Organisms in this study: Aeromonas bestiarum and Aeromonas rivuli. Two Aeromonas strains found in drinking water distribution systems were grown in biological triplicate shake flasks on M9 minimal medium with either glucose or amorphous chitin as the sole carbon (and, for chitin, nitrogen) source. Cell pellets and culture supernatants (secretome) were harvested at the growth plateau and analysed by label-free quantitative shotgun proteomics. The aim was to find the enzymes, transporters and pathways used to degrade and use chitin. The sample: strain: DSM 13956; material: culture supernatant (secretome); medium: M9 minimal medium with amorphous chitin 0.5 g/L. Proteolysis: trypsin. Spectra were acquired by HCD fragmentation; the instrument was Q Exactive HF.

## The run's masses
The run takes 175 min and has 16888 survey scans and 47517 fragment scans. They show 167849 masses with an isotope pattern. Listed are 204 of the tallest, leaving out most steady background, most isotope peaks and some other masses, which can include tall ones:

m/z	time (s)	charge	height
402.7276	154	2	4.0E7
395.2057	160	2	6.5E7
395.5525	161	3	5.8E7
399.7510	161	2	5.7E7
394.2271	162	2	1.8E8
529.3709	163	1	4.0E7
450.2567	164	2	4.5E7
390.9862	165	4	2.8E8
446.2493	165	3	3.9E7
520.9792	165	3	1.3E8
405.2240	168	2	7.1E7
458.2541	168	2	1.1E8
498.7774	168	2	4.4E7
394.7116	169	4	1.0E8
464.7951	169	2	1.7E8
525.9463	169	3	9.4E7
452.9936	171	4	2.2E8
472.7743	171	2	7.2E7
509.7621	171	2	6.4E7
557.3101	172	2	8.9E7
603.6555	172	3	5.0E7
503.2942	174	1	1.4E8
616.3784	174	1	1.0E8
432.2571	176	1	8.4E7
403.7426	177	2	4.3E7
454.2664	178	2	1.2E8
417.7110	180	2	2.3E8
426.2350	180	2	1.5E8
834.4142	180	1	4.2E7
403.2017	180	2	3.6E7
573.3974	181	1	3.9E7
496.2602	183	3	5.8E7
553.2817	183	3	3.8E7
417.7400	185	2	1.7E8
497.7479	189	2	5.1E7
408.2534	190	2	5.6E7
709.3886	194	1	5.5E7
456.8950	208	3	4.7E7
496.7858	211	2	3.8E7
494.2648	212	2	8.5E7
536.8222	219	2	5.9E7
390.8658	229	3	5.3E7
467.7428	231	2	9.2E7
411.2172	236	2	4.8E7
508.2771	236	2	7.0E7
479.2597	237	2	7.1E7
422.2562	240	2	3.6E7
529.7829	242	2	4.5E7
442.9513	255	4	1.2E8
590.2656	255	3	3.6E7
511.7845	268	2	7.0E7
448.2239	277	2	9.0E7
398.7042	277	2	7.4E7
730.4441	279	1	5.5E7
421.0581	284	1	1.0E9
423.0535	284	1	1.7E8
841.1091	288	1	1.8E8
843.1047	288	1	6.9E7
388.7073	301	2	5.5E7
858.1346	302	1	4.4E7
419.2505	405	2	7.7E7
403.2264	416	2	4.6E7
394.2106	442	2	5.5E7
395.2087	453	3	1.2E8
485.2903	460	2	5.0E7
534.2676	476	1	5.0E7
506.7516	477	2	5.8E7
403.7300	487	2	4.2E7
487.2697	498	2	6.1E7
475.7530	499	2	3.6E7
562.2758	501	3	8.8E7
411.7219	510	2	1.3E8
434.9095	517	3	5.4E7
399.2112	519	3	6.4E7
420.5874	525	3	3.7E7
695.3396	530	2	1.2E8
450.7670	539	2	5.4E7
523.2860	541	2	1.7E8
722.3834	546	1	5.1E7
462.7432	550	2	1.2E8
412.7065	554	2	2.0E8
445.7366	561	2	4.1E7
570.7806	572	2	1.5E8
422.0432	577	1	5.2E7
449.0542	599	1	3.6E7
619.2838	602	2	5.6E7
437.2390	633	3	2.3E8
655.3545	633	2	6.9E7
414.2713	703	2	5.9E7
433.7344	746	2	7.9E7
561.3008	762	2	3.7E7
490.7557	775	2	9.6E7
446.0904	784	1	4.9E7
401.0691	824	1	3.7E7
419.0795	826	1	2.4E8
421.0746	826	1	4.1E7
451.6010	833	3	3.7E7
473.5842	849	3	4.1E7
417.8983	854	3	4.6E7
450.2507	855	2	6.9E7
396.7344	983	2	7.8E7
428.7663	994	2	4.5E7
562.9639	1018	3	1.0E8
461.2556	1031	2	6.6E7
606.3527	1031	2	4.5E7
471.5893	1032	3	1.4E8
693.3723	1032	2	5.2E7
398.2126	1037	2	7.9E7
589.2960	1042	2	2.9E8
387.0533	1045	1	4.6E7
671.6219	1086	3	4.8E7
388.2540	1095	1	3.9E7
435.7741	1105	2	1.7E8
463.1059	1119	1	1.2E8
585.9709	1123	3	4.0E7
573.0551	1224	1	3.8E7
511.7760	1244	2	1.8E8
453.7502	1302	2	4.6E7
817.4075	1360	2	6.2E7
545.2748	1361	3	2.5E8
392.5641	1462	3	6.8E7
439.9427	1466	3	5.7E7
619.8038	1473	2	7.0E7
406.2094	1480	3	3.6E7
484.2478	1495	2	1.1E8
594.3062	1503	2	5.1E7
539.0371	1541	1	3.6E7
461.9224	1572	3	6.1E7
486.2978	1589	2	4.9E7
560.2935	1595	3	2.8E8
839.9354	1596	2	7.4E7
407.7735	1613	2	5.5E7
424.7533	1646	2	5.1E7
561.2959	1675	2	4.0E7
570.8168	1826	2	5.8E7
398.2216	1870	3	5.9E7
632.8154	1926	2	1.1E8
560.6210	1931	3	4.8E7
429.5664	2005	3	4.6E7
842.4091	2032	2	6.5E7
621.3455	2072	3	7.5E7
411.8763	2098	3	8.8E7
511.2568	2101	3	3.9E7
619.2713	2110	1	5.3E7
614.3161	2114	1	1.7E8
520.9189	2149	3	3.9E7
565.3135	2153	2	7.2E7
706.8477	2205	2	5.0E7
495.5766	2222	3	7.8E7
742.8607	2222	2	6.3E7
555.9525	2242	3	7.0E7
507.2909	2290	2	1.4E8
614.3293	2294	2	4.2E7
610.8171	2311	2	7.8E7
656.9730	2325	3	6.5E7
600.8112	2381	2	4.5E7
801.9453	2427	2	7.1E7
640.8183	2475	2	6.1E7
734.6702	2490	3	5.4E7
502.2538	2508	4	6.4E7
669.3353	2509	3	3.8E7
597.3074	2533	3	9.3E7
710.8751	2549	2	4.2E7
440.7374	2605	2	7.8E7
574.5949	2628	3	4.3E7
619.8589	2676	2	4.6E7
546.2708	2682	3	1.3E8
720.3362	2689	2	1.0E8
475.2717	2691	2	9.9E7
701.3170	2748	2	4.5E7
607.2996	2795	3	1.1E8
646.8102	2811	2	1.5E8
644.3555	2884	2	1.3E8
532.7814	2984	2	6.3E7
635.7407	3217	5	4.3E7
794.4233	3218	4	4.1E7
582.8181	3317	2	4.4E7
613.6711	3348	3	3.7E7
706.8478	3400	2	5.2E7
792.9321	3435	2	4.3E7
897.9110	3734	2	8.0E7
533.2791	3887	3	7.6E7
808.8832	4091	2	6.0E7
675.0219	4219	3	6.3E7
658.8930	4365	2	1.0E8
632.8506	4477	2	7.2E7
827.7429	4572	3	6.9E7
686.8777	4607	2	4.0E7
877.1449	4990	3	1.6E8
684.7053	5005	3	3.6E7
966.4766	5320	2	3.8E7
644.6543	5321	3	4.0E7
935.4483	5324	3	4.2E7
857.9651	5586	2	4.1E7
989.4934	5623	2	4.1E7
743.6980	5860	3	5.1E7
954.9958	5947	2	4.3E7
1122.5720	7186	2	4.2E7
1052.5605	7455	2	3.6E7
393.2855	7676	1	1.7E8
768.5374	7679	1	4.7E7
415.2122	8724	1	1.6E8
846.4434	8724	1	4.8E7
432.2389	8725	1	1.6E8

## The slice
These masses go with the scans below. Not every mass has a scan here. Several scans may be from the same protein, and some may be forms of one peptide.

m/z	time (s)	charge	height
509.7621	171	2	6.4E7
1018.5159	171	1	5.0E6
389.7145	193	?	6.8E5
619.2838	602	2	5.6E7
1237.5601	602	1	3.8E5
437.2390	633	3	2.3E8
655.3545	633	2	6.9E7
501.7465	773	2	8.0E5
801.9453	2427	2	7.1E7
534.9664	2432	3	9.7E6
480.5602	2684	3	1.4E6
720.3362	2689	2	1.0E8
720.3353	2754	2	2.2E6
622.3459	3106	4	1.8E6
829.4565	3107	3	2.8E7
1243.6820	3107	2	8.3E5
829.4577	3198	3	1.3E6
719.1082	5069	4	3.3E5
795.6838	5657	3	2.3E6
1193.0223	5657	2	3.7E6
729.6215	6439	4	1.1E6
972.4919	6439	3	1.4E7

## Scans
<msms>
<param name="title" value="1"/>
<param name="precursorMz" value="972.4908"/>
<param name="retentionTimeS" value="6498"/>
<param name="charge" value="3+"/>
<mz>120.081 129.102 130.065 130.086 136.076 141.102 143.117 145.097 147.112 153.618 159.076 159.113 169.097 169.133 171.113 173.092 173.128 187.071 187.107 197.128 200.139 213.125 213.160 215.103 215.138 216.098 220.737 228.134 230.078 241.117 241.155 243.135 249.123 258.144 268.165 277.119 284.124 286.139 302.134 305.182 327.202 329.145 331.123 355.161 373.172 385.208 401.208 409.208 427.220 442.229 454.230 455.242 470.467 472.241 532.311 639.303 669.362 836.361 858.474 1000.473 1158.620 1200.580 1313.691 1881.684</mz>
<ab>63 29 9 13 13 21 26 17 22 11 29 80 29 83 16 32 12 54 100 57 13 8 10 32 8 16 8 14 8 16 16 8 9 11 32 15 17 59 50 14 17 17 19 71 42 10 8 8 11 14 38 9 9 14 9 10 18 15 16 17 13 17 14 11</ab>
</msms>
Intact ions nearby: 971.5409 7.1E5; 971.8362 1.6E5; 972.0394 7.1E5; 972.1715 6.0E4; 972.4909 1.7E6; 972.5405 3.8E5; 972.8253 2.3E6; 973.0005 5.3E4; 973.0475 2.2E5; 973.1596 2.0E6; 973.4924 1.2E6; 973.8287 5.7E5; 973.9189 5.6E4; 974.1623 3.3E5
Putative peptide: VSVDAVSQDVNLVFELTVTDDHNLSAK (strong)
Protein: chitinase (OB935_18850, A0ABT7Q3G8, Aeromonas bestiarum)
Fragment matches: 120.081 is imm(F); 129.102 is y1-18; 130.086 is y1-17; 147.112 is y1; 159.113 is a2; 169.097 is b2-18; 187.107 is b2; 200.139 is y2-18; 258.144 is y5-17(2+); 268.165 is b3-18; 284.124 is int. SVD-18; 286.139 is int. VDA; 302.134 is int. SVD; 305.182 is y3; 327.202 is int. VNL; 329.145 is int. DVN; 331.123 is int. SQD; 373.172 is int. SVDA; 385.208 is int. VDAV; 401.208 is b4; 442.229 is int. DVNL; 454.230 is b5-18; 472.241 is b5; 532.311 is y5; 669.362 is y6; 1000.473 is y9; 1200.580 is y11; 1313.691 is y12

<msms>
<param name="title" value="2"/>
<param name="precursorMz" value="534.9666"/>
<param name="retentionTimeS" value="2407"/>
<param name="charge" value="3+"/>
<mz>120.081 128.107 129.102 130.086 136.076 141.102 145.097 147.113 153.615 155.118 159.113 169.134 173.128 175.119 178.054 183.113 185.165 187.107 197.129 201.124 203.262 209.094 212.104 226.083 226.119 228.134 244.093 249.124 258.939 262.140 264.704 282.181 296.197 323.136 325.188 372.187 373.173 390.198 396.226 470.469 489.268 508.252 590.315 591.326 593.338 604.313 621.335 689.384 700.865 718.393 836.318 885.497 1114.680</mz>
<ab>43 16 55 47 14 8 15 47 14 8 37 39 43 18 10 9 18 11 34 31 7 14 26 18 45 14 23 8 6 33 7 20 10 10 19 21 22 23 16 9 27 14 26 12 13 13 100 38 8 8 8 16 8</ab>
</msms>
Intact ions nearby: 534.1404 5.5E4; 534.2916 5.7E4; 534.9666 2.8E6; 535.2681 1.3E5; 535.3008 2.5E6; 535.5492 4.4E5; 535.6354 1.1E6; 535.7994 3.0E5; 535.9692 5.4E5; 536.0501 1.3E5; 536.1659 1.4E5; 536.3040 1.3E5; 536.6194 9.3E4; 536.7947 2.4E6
Putative peptide: APQPNLPPVVTVQDK (very strong)
Protein: chitinase (OB935_18850, A0ABT7Q3G8, Aeromonas bestiarum)
Fragment matches: 129.102 is y1-18; 130.086 is y1-17; 141.102 is a2; 147.113 is y1; 262.140 is y2; 296.197 is int. PVV; 325.188 is int. PNL; 372.187 is y3-18; 373.173 is y3-17; 390.198 is y3; 489.268 is y4; 508.252 is b5; 590.315 is y5; 593.338 is a6; 604.313 is b6-17; 621.335 is b6; 689.384 is y6; 718.393 is b7; 885.497 is y8

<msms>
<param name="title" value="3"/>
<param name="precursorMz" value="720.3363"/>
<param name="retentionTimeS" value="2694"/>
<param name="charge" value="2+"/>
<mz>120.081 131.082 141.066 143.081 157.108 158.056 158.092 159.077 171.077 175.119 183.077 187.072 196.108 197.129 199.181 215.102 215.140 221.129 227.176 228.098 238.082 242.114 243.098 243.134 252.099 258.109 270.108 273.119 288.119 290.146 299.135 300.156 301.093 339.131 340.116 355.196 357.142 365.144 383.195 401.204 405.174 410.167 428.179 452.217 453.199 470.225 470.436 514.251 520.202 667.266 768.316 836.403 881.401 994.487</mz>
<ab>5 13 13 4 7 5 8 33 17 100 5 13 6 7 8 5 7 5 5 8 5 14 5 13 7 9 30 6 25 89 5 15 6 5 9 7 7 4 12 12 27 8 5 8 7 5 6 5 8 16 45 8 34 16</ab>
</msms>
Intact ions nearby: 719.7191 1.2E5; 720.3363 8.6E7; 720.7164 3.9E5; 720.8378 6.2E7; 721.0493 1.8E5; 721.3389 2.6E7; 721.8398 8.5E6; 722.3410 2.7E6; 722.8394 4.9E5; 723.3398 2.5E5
Putative peptide: ASTGELITFDDDR (very strong)
Protein: chitinase (OB935_18850, A0ABT7Q3G8, Aeromonas bestiarum)
Fragment matches: 120.081 is imm(F); 131.082 is a2; 141.066 is b2-18; 157.108 is y1-18; 158.092 is y1-17; 159.077 is b2; 175.119 is y1; 187.072 is int. GE; 197.129 is int. IT-18; 199.181 is int. LI-28; 215.140 is int. IT; 227.176 is int. LI; 242.114 is b3-18; 243.134 is int. EL; 270.108 is int. TGE-18; 273.119 is y2-17; 288.119 is int. TGE; 290.146 is y2; 299.135 is b4-18; 300.156 is int. GEL; 401.204 is int. TGEL; 405.174 is y3; 428.179 is b5-18; 520.202 is y4; 667.266 is y5; 768.316 is y6; 881.401 is y7; 994.487 is y8

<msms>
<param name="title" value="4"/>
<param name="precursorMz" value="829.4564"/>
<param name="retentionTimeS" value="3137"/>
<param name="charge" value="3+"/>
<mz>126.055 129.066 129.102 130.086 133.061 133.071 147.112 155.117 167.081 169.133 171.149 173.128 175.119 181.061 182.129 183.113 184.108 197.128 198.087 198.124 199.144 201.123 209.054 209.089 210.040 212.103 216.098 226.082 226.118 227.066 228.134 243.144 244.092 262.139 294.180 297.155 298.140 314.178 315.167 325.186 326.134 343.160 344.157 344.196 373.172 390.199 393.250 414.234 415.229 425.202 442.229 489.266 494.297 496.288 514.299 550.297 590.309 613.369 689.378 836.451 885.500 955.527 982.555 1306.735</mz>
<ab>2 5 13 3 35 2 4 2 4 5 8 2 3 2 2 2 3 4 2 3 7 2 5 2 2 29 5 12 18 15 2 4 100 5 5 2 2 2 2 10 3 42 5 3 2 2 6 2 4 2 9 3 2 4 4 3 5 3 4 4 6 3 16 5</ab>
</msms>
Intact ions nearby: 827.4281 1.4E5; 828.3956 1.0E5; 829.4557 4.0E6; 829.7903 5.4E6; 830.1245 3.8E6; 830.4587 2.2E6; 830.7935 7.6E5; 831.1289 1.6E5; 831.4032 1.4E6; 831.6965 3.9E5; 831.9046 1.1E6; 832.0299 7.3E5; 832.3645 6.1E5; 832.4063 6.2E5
Compared with scan 2, the neutral mass is about 883.47 Da heavier. The peaks in common include that scan's y1, y2, y3, y4, y5, y6 and y8.
Putative peptide: DQVVVTNKAPQPNLPPVVTVQDK (very strong)
Protein: chitinase (OB935_18850, A0ABT7Q3G8, Aeromonas bestiarum)
Fragment matches: 129.102 is y1-18; 130.086 is y1-17; 147.112 is y1; 169.133 is int. PV-28; 171.149 is int. VV-28; 173.128 is int. VT-28; 183.113 is int. VT-18; 184.108 is int. PN-28; 197.128 is int. PV; 198.124 is int. PQ-28; 199.144 is int. VV; 201.123 is int. VT; 212.103 is int. PN; 216.098 is a2; 226.082 is b2-18; 226.118 is int. PQ; 227.066 is b2-17; 228.134 is int. QV; 243.144 is int. NK; 244.092 is b2; 262.139 is y2; 294.180 is int. PPV; 297.155 is int. APQ; 315.167 is a3; 325.186 is int. PNL; 326.134 is b3-17; 343.160 is b3; 373.172 is y3-17; 390.199 is y3; 393.250 is int. PPVV; 414.234 is a4; 415.229 is int. TNKA; 425.202 is b4-17; 442.229 is b4; 489.266 is y4; 494.297 is int. PPVVT; 550.297 is int. PQPNL; 590.309 is y5; 689.378 is y6; 885.500 is y8; 955.527 is b9; 982.555 is y9; 1306.735 is y12

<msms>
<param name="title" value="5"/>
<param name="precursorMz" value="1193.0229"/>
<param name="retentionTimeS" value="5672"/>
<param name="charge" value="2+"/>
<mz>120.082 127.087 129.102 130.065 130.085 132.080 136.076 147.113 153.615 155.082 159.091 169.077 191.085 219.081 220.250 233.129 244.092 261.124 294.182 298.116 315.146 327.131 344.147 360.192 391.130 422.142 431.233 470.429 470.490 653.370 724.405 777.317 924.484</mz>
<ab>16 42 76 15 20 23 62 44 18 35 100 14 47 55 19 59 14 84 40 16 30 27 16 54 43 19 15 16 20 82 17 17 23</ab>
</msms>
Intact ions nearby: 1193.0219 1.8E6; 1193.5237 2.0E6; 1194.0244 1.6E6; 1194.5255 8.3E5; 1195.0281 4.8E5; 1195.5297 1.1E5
Putative peptide: M(+15.99)AGDWQYSYDEVAEAPYVFK (strong)
Protein: chitinase (OB935_18850, A0ABT7Q3G8, Aeromonas bestiarum)
Fragment matches: 120.082 is imm(F); 129.102 is y1-18; 130.085 is y1-17; 136.076 is imm(Y); 147.113 is y1; 155.082 is b2-64; 159.091 is imm(W); 191.085 is a2; 219.081 is b2; 233.129 is int. PY-28; 244.092 is int. AGD; 261.124 is int. PY; 294.182 is y2; 315.146 is int. WQ; 327.131 is b4-64; 344.147 is int. DEV; 360.192 is int. PYV; 391.130 is b4; 431.233 is int. APYV; 653.370 is y5; 724.405 is y6; 924.484 is y8

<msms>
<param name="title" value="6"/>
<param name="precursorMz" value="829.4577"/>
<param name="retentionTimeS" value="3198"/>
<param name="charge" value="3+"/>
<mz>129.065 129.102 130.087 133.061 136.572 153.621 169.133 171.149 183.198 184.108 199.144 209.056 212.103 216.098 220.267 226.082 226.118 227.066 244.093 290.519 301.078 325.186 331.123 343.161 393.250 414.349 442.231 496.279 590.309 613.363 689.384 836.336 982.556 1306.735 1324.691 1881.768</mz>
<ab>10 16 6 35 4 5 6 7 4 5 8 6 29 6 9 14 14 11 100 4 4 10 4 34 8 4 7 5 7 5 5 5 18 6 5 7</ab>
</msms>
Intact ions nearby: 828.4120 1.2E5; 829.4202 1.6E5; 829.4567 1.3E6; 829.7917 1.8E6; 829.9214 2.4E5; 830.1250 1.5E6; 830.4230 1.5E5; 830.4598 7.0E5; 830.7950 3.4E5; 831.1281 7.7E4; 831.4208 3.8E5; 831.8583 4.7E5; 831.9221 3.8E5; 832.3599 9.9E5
Same precursor as scan 4. Shared peaks include that scan's b2, b3, b4, y5, y6, y9 and y12.
Putative peptide: DQVVVTNKAPQPNLPPVVTVQDK (strong)
Protein: chitinase (OB935_18850, A0ABT7Q3G8, Aeromonas bestiarum)
Fragment matches: 129.102 is y1-18; 130.087 is y1-17; 171.149 is int. VV-28; 184.108 is int. PN-28; 199.144 is int. VV; 212.103 is int. PN; 216.098 is a2; 226.082 is b2-18; 226.118 is int. PQ; 227.066 is b2-17; 244.093 is b2; 325.186 is int. PNL; 343.161 is b3; 393.250 is int. PPVV; 442.231 is b4; 590.309 is y5; 689.384 is y6; 982.556 is y9; 1306.735 is y12

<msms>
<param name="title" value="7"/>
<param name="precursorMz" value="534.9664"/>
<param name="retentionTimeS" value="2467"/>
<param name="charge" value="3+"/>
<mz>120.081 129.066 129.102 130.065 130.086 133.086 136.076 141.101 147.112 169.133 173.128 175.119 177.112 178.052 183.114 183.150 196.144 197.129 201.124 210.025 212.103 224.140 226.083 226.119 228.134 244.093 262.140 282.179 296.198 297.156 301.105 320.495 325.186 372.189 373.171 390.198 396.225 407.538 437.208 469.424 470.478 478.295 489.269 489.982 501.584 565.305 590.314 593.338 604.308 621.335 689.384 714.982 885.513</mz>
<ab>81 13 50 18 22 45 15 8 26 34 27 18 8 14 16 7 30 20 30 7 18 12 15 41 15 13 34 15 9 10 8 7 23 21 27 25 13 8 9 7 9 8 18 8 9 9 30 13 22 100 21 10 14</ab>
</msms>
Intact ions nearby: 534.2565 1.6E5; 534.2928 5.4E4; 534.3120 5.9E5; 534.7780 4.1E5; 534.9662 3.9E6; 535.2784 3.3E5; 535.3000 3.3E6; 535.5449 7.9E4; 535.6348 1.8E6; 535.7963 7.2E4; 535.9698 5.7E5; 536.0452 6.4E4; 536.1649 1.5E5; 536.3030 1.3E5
Same precursor as scan 2. The peaks in common include that scan's b6, y1, y2, y3, y4, y5, y6 and y8.
Putative peptide: APQPNLPPVVTVQDK (very strong)
Protein: chitinase (OB935_18850, A0ABT7Q3G8, Aeromonas bestiarum)
Fragment matches: 129.102 is y1-18; 130.086 is y1-17; 141.101 is a2; 147.112 is y1; 262.140 is y2; 296.198 is int. PVV; 297.156 is b3; 325.186 is int. PNL; 372.189 is y3-18; 373.171 is y3-17; 390.198 is y3; 489.269 is y4; 590.314 is y5; 593.338 is a6; 604.308 is b6-17; 621.335 is b6; 689.384 is y6; 885.513 is y8

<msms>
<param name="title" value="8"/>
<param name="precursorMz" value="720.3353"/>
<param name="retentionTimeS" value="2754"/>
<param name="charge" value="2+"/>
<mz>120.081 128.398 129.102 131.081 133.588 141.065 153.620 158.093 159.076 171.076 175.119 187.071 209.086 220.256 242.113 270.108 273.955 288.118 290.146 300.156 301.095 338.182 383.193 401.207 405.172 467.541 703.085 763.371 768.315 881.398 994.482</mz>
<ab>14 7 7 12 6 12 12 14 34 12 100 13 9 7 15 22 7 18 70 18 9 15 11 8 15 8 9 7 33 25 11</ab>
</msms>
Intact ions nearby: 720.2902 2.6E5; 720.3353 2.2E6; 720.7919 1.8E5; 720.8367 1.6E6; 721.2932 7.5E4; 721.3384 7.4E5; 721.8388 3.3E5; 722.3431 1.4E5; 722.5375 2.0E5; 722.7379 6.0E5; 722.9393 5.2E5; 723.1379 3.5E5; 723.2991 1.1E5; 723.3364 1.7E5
Same precursor as scan 3. The peaks in common include scan 3's b2, y1, y2, y3, y6, y7 and y8.
Putative peptide: ASTGELITFDDDR (very strong)
Protein: chitinase (OB935_18850, A0ABT7Q3G8, Aeromonas bestiarum)
Fragment matches: 120.081 is imm(F); 131.081 is a2; 141.065 is b2-18; 158.093 is y1-17; 159.076 is b2; 175.119 is y1; 187.071 is int. GE; 242.113 is b3-18; 270.108 is int. TGE-18; 288.118 is int. TGE; 290.146 is y2; 300.156 is int. GEL; 405.172 is y3; 768.315 is y6; 881.398 is y7; 994.482 is y8

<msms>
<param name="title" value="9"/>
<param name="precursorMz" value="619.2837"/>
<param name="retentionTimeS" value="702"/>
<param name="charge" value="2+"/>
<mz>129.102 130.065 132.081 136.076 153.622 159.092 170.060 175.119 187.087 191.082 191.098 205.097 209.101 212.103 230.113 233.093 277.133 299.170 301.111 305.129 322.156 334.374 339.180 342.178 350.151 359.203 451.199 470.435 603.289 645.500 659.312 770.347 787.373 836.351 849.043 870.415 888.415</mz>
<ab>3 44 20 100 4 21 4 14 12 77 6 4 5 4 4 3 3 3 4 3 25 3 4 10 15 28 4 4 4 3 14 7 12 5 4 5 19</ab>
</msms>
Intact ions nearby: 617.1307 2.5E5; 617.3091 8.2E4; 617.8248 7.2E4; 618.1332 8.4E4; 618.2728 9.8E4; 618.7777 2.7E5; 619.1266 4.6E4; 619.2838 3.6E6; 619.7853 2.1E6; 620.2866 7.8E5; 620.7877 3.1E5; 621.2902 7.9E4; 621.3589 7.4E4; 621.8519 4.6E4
Putative peptide: YWTQGNEPSR (very strong)
Protein: chitinase (OB935_18850, A0ABT7Q3G8, Aeromonas bestiarum)
Fragment matches: 136.076 is imm(Y); 159.092 is imm(W); 175.119 is y1; 212.103 is int. TQ-18; 230.113 is int. TQ; 322.156 is a2; 342.178 is y3-17; 350.151 is b2; 359.203 is y3; 451.199 is b3; 659.312 is y6; 770.347 is y7-17; 787.373 is y7; 870.415 is y8-18; 888.415 is y8

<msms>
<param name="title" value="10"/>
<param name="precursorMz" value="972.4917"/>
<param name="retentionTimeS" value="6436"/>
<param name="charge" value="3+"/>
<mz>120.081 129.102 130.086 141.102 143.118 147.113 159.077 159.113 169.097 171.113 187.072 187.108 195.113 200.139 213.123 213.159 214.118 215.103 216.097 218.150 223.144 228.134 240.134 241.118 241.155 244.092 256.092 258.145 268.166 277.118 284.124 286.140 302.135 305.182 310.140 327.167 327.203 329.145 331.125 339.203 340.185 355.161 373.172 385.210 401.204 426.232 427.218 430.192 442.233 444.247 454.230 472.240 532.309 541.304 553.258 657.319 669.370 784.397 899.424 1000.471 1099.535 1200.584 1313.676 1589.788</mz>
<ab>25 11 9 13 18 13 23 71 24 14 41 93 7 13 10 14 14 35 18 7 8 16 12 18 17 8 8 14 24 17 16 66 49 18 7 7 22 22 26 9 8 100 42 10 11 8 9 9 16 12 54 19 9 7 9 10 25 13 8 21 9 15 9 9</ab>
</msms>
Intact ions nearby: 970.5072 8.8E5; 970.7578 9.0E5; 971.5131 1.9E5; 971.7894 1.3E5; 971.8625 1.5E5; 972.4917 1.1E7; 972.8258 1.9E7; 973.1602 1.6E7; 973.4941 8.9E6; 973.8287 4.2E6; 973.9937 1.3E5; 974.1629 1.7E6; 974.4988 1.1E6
The same precursor as scan 1. Shared peaks include scan 1's b5, y1, y3, y5, y6, y9, y11 and y12.
Putative peptide: VSVDAVSQDVNLVFELTVTDDHNLSAK (very strong)
Protein: chitinase (OB935_18850, A0ABT7Q3G8, Aeromonas bestiarum)
Fragment matches: 120.081 is imm(F); 129.102 is y1-18; 130.086 is y1-17; 147.113 is y1; 159.113 is a2; 169.097 is b2-18; 187.108 is b2; 200.139 is y2-18; 218.150 is y2; 258.145 is y5-17(2+); 268.166 is b3-18; 284.124 is int. SVD-18; 286.140 is int. VDA; 302.135 is int. SVD; 305.182 is y3; 327.203 is int. VNL; 329.145 is int. DVN; 331.125 is int. SQD; 373.172 is int. SVDA; 385.210 is int. VDAV; 401.204 is b4; 430.192 is int. VSQD; 442.233 is int. DVNL; 444.247 is a5; 454.230 is b5-18; 472.240 is b5; 532.309 is y5; 669.370 is y6; 784.397 is y7; 899.424 is y8; 1000.471 is y9; 1099.535 is y10; 1200.584 is y11; 1313.676 is y12; 1589.788 is y14

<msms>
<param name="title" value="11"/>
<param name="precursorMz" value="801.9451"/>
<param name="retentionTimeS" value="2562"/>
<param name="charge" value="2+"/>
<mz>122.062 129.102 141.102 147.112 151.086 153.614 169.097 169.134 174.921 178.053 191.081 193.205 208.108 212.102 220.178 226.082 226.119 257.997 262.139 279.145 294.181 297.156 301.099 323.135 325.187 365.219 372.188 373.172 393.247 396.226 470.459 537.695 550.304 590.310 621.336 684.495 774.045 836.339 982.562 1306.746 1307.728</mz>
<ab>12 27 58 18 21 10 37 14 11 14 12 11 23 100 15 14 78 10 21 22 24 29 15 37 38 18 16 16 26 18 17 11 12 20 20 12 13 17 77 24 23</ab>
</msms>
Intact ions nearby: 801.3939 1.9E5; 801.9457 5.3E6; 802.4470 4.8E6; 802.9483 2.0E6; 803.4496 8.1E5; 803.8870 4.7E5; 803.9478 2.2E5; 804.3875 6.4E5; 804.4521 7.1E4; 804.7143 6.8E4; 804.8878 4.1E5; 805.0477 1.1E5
Same neutral mass as scan 7, in a different charge state, but 2 min later. Shared peaks include scan 7's b3, b6, y1, y2 and y5.
Putative peptide: APQPNLPPVVTVQDK (strong)
Protein: chitinase (OB935_18850, A0ABT7Q3G8, Aeromonas bestiarum)
Fragment matches: 129.102 is y1-18; 141.102 is a2; 147.112 is y1; 151.086 is b2-18; 169.097 is b2; 262.139 is y2; 279.145 is b3-18; 294.181 is int. PPV; 297.156 is b3; 325.187 is int. PNL; 372.188 is y3-18; 373.172 is y3-17; 393.247 is int. PPVV; 590.310 is y5; 621.336 is b6; 982.562 is y9; 1306.746 is y12

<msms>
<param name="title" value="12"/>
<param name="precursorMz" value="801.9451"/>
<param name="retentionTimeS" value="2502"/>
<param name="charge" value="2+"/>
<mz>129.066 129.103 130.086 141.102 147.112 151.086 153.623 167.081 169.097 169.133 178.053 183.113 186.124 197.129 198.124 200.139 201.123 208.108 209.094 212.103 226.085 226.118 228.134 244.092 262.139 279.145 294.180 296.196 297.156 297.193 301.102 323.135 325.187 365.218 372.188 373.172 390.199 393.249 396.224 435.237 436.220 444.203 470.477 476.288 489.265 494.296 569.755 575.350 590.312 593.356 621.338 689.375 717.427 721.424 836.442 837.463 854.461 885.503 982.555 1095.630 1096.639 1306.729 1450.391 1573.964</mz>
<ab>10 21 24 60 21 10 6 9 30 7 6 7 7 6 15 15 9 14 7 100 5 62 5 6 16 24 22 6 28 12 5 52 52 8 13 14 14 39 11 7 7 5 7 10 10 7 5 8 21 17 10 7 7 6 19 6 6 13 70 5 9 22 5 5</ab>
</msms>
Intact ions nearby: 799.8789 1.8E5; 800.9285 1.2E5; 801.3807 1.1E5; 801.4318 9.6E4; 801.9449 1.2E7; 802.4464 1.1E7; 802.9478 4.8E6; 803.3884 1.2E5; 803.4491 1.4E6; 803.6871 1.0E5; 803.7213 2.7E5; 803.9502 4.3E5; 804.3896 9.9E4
The same precursor as scan 11. Recurring here: scan 11's b2, b3, b6, y1, y2, y5, y9 and y12.
Putative peptide: APQPNLPPVVTVQDK (very strong)
Protein: chitinase (OB935_18850, A0ABT7Q3G8, Aeromonas bestiarum)
Fragment matches: 129.103 is y1-18; 130.086 is y1-17; 141.102 is a2; 147.112 is y1; 151.086 is b2-18; 169.097 is b2; 262.139 is y2; 279.145 is b3-18; 294.180 is int. PPV; 296.196 is int. PVV; 297.156 is b3; 325.187 is int. PNL; 372.188 is y3-18; 373.172 is y3-17; 390.199 is y3; 393.249 is int. PPVV; 489.265 is y4; 494.296 is int. PPVVT; 590.312 is y5; 621.338 is b6; 689.375 is y6; 885.503 is y8; 982.555 is y9; 1095.630 is y10; 1306.729 is y12

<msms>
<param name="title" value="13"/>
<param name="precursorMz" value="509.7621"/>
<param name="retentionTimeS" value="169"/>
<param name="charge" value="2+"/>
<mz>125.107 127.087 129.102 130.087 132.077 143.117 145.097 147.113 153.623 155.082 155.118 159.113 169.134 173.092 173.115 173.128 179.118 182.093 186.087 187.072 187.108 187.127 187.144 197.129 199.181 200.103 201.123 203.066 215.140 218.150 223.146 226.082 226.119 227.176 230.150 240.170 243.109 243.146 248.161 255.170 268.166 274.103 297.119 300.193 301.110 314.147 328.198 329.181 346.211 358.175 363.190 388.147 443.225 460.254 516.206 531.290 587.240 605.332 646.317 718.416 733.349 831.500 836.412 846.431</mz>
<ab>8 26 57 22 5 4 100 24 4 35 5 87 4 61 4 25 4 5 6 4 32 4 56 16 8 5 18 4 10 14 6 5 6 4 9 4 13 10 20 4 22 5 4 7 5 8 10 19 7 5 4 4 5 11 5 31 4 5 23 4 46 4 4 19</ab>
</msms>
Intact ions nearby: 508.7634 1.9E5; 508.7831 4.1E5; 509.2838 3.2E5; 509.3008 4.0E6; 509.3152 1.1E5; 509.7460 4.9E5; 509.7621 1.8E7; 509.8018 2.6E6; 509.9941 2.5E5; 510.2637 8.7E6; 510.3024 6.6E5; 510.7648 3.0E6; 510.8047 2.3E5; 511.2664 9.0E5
Putative peptide: ATLSDANQAK (very strong)
Protein: chitinase (OB935_18850, A0ABT7Q3G8, Aeromonas bestiarum)
Fragment matches: 129.102 is y1-18; 130.087 is y1-17; 145.097 is a2; 147.113 is y1; 155.082 is b2-18; 173.092 is b2; 186.087 is int. AN; 187.072 is int. DA; 187.144 is int. TL-28; 197.129 is int. TL-18; 200.103 is int. QA; 201.123 is y2-17; 203.066 is int. SD; 215.140 is int. TL; 218.150 is y2; 243.109 is int. NQ; 268.166 is b3-18; 274.103 is int. SDA; 314.147 is int. ANQ; 328.198 is y3-18; 329.181 is y3-17; 346.211 is y3; 358.175 is y7-18(2+); 388.147 is int. SDAN; 443.225 is y4-17; 460.254 is y4; 531.290 is y5; 646.317 is y6; 733.349 is y7; 846.431 is y8

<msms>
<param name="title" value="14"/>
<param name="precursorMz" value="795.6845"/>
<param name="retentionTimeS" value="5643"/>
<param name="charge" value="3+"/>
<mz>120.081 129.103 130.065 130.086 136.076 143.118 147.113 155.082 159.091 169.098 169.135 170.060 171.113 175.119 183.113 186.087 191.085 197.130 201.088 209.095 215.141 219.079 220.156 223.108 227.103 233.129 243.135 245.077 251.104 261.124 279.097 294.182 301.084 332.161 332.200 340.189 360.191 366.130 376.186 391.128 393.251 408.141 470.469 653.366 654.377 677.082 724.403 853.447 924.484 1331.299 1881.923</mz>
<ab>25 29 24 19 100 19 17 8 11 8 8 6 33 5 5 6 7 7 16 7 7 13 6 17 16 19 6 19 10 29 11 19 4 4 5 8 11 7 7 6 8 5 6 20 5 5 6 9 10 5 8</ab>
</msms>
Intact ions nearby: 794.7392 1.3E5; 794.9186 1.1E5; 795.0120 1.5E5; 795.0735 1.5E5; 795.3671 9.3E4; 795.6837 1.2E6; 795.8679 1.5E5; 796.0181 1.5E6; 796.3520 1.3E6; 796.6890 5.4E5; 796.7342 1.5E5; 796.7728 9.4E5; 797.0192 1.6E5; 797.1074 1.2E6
Same neutral mass as scan 5, at another charge and at about the same time. The peaks in common include scan 5's b2, b4, y1, y2, y5, y6 and y8.
Putative peptide: M(+15.99)AGDWQYSYDEVAEAPYVFK (strong)
Protein: chitinase (OB935_18850, A0ABT7Q3G8, Aeromonas bestiarum)
Fragment matches: 120.081 is imm(F); 129.103 is y1-18; 130.086 is y1-17; 136.076 is imm(Y); 143.118 is int. VA-28; 147.113 is y1; 155.082 is b2-64; 159.091 is imm(W); 169.098 is int. AP; 171.113 is int. VA; 191.085 is a2; 197.130 is y3(2+); 201.088 is int. AE; 219.079 is b2; 223.108 is int. YS-28; 233.129 is int. PY-28; 245.077 is int. DE; 251.104 is int. YS; 261.124 is int. PY; 279.097 is int. YD; 294.182 is y2; 332.161 is int. APY; 360.191 is int. PYV; 366.130 is int. SYD; 391.128 is b4; 393.251 is y3; 408.141 is int. YDE; 653.366 is y5; 724.403 is y6; 853.447 is y7; 924.484 is y8

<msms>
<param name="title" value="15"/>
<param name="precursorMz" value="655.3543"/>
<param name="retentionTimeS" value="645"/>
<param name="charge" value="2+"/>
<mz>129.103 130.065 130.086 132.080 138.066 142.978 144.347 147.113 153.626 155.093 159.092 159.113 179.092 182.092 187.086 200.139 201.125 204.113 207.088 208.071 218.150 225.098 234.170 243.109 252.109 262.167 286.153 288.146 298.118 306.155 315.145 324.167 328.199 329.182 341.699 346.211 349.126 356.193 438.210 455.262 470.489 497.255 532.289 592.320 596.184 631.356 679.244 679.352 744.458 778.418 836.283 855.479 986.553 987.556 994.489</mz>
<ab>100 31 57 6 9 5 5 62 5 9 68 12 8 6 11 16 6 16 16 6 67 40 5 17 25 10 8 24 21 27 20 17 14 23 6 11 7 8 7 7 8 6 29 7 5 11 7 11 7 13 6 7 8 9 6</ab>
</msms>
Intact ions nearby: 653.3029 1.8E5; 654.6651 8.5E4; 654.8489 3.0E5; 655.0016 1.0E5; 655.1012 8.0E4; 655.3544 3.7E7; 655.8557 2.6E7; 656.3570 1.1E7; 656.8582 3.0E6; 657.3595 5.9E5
Putative peptide: VSHNQLVWQAK (very strong)
Protein: chitinase (OB935_18850, A0ABT7Q3G8, Aeromonas bestiarum)
Fragment matches: 129.103 is y1-18; 130.086 is y1-17; 147.113 is y1; 159.092 is imm(W); 159.113 is a2; 200.139 is y2-18; 201.125 is y2-17; 207.088 is int. SH-18; 218.150 is y2; 225.098 is int. SH; 243.109 is int. NQ; 252.109 is int. HN; 286.153 is int. VW; 306.155 is b3-18; 315.145 is int. WQ; 324.167 is b3; 328.199 is y3-18; 329.182 is y3-17; 346.211 is y3; 356.193 is int. NQL; 438.210 is b4; 455.262 is int. NQLV; 532.289 is y4; 631.356 is y5; 679.352 is b6; 778.418 is b7; 855.479 is y7-17

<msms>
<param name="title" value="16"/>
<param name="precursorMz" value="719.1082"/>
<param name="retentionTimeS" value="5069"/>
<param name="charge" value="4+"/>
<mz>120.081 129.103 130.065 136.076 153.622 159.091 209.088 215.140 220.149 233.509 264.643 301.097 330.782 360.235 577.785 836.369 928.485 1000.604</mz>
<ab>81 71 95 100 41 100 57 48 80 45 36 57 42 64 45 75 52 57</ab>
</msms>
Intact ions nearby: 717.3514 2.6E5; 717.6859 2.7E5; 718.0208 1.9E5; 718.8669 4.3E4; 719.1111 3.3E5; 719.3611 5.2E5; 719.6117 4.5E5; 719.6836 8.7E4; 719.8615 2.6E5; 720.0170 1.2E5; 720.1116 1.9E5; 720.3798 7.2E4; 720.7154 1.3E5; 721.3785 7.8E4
Putative peptide: no peptide assigned

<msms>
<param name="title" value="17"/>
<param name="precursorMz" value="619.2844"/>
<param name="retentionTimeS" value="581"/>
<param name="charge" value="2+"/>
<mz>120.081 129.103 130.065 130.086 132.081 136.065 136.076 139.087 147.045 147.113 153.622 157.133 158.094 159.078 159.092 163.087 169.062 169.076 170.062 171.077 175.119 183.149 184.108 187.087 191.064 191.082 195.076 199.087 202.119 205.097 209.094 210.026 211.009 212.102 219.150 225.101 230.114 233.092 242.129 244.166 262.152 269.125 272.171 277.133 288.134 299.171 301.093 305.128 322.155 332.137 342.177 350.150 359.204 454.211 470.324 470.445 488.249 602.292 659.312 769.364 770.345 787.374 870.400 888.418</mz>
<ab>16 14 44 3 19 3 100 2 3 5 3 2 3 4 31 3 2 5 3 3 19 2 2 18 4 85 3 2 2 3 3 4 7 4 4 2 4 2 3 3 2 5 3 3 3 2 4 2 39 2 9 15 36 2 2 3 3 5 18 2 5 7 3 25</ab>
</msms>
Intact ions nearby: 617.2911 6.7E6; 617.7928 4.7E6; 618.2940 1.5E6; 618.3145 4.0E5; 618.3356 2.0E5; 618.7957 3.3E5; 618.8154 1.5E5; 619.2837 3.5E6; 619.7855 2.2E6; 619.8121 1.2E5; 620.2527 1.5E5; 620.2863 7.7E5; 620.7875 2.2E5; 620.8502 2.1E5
The same precursor as scan 9, but 2 min earlier. Shared peaks include scan 9's b2, y1, y3, y6, y7 and y8.
Putative peptide: YWTQGNEPSR (very strong)
Protein: chitinase (OB935_18850, A0ABT7Q3G8, Aeromonas bestiarum)
Fragment matches: 136.076 is imm(Y); 158.094 is y1-17; 159.092 is imm(W); 175.119 is y1; 202.119 is int. TQ-28; 212.102 is int. TQ-18; 230.114 is int. TQ; 262.152 is y2; 288.134 is int. WT; 322.155 is a2; 332.137 is b2-18; 342.177 is y3-17; 350.150 is b2; 359.204 is y3; 488.249 is y4; 602.292 is y5; 659.312 is y6; 769.364 is y7-18; 770.345 is y7-17; 787.374 is y7; 870.400 is y8-18; 888.418 is y8

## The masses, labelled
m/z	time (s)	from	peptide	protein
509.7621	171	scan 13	ATLSDANQAK	chitinase (A0ABT7Q3G8)
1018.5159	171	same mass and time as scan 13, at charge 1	ATLSDANQAK	chitinase (A0ABT7Q3G8)
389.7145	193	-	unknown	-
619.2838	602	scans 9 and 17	YWTQGNEPSR	chitinase (A0ABT7Q3G8)
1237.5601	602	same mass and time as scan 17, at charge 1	YWTQGNEPSR	chitinase (A0ABT7Q3G8)
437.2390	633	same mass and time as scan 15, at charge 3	VSHNQLVWQAK	chitinase (A0ABT7Q3G8)
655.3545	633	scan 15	VSHNQLVWQAK	chitinase (A0ABT7Q3G8)
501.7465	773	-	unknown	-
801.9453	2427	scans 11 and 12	APQPNLPPVVTVQDK	chitinase (A0ABT7Q3G8)
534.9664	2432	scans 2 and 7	APQPNLPPVVTVQDK	chitinase (A0ABT7Q3G8)
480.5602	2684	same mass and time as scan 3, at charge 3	ASTGELITFDDDR	chitinase (A0ABT7Q3G8)
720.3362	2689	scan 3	ASTGELITFDDDR	chitinase (A0ABT7Q3G8)
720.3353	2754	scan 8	ASTGELITFDDDR	chitinase (A0ABT7Q3G8)
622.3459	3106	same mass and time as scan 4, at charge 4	DQVVVTNKAPQPNLPPVVTVQDK	chitinase (A0ABT7Q3G8)
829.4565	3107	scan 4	DQVVVTNKAPQPNLPPVVTVQDK	chitinase (A0ABT7Q3G8)
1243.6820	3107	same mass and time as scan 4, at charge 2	DQVVVTNKAPQPNLPPVVTVQDK	chitinase (A0ABT7Q3G8)
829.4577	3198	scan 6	DQVVVTNKAPQPNLPPVVTVQDK	chitinase (A0ABT7Q3G8)
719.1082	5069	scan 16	unknown	-
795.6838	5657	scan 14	M(+15.99)AGDWQYSYDEVAEAPYVFK	chitinase (A0ABT7Q3G8)
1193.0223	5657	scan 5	M(+15.99)AGDWQYSYDEVAEAPYVFK	chitinase (A0ABT7Q3G8)
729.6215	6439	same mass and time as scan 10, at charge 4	VSVDAVSQDVNLVFELTVTDDHNLSAK	chitinase (A0ABT7Q3G8)
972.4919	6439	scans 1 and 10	VSVDAVSQDVNLVFELTVTDDHNLSAK	chitinase (A0ABT7Q3G8)

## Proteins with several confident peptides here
- Scans 1, 2, 3, 4, 5, 6, 7, 8, 9, 10, 11, 12, 13, 14, 15 and 17: 8 peptides of chitinase (OB935_18850, A0ABT7Q3G8, Aeromonas bestiarum). These scans cover residues 492-524, 618-627, 630-679 and 790-810 of its 870 residues.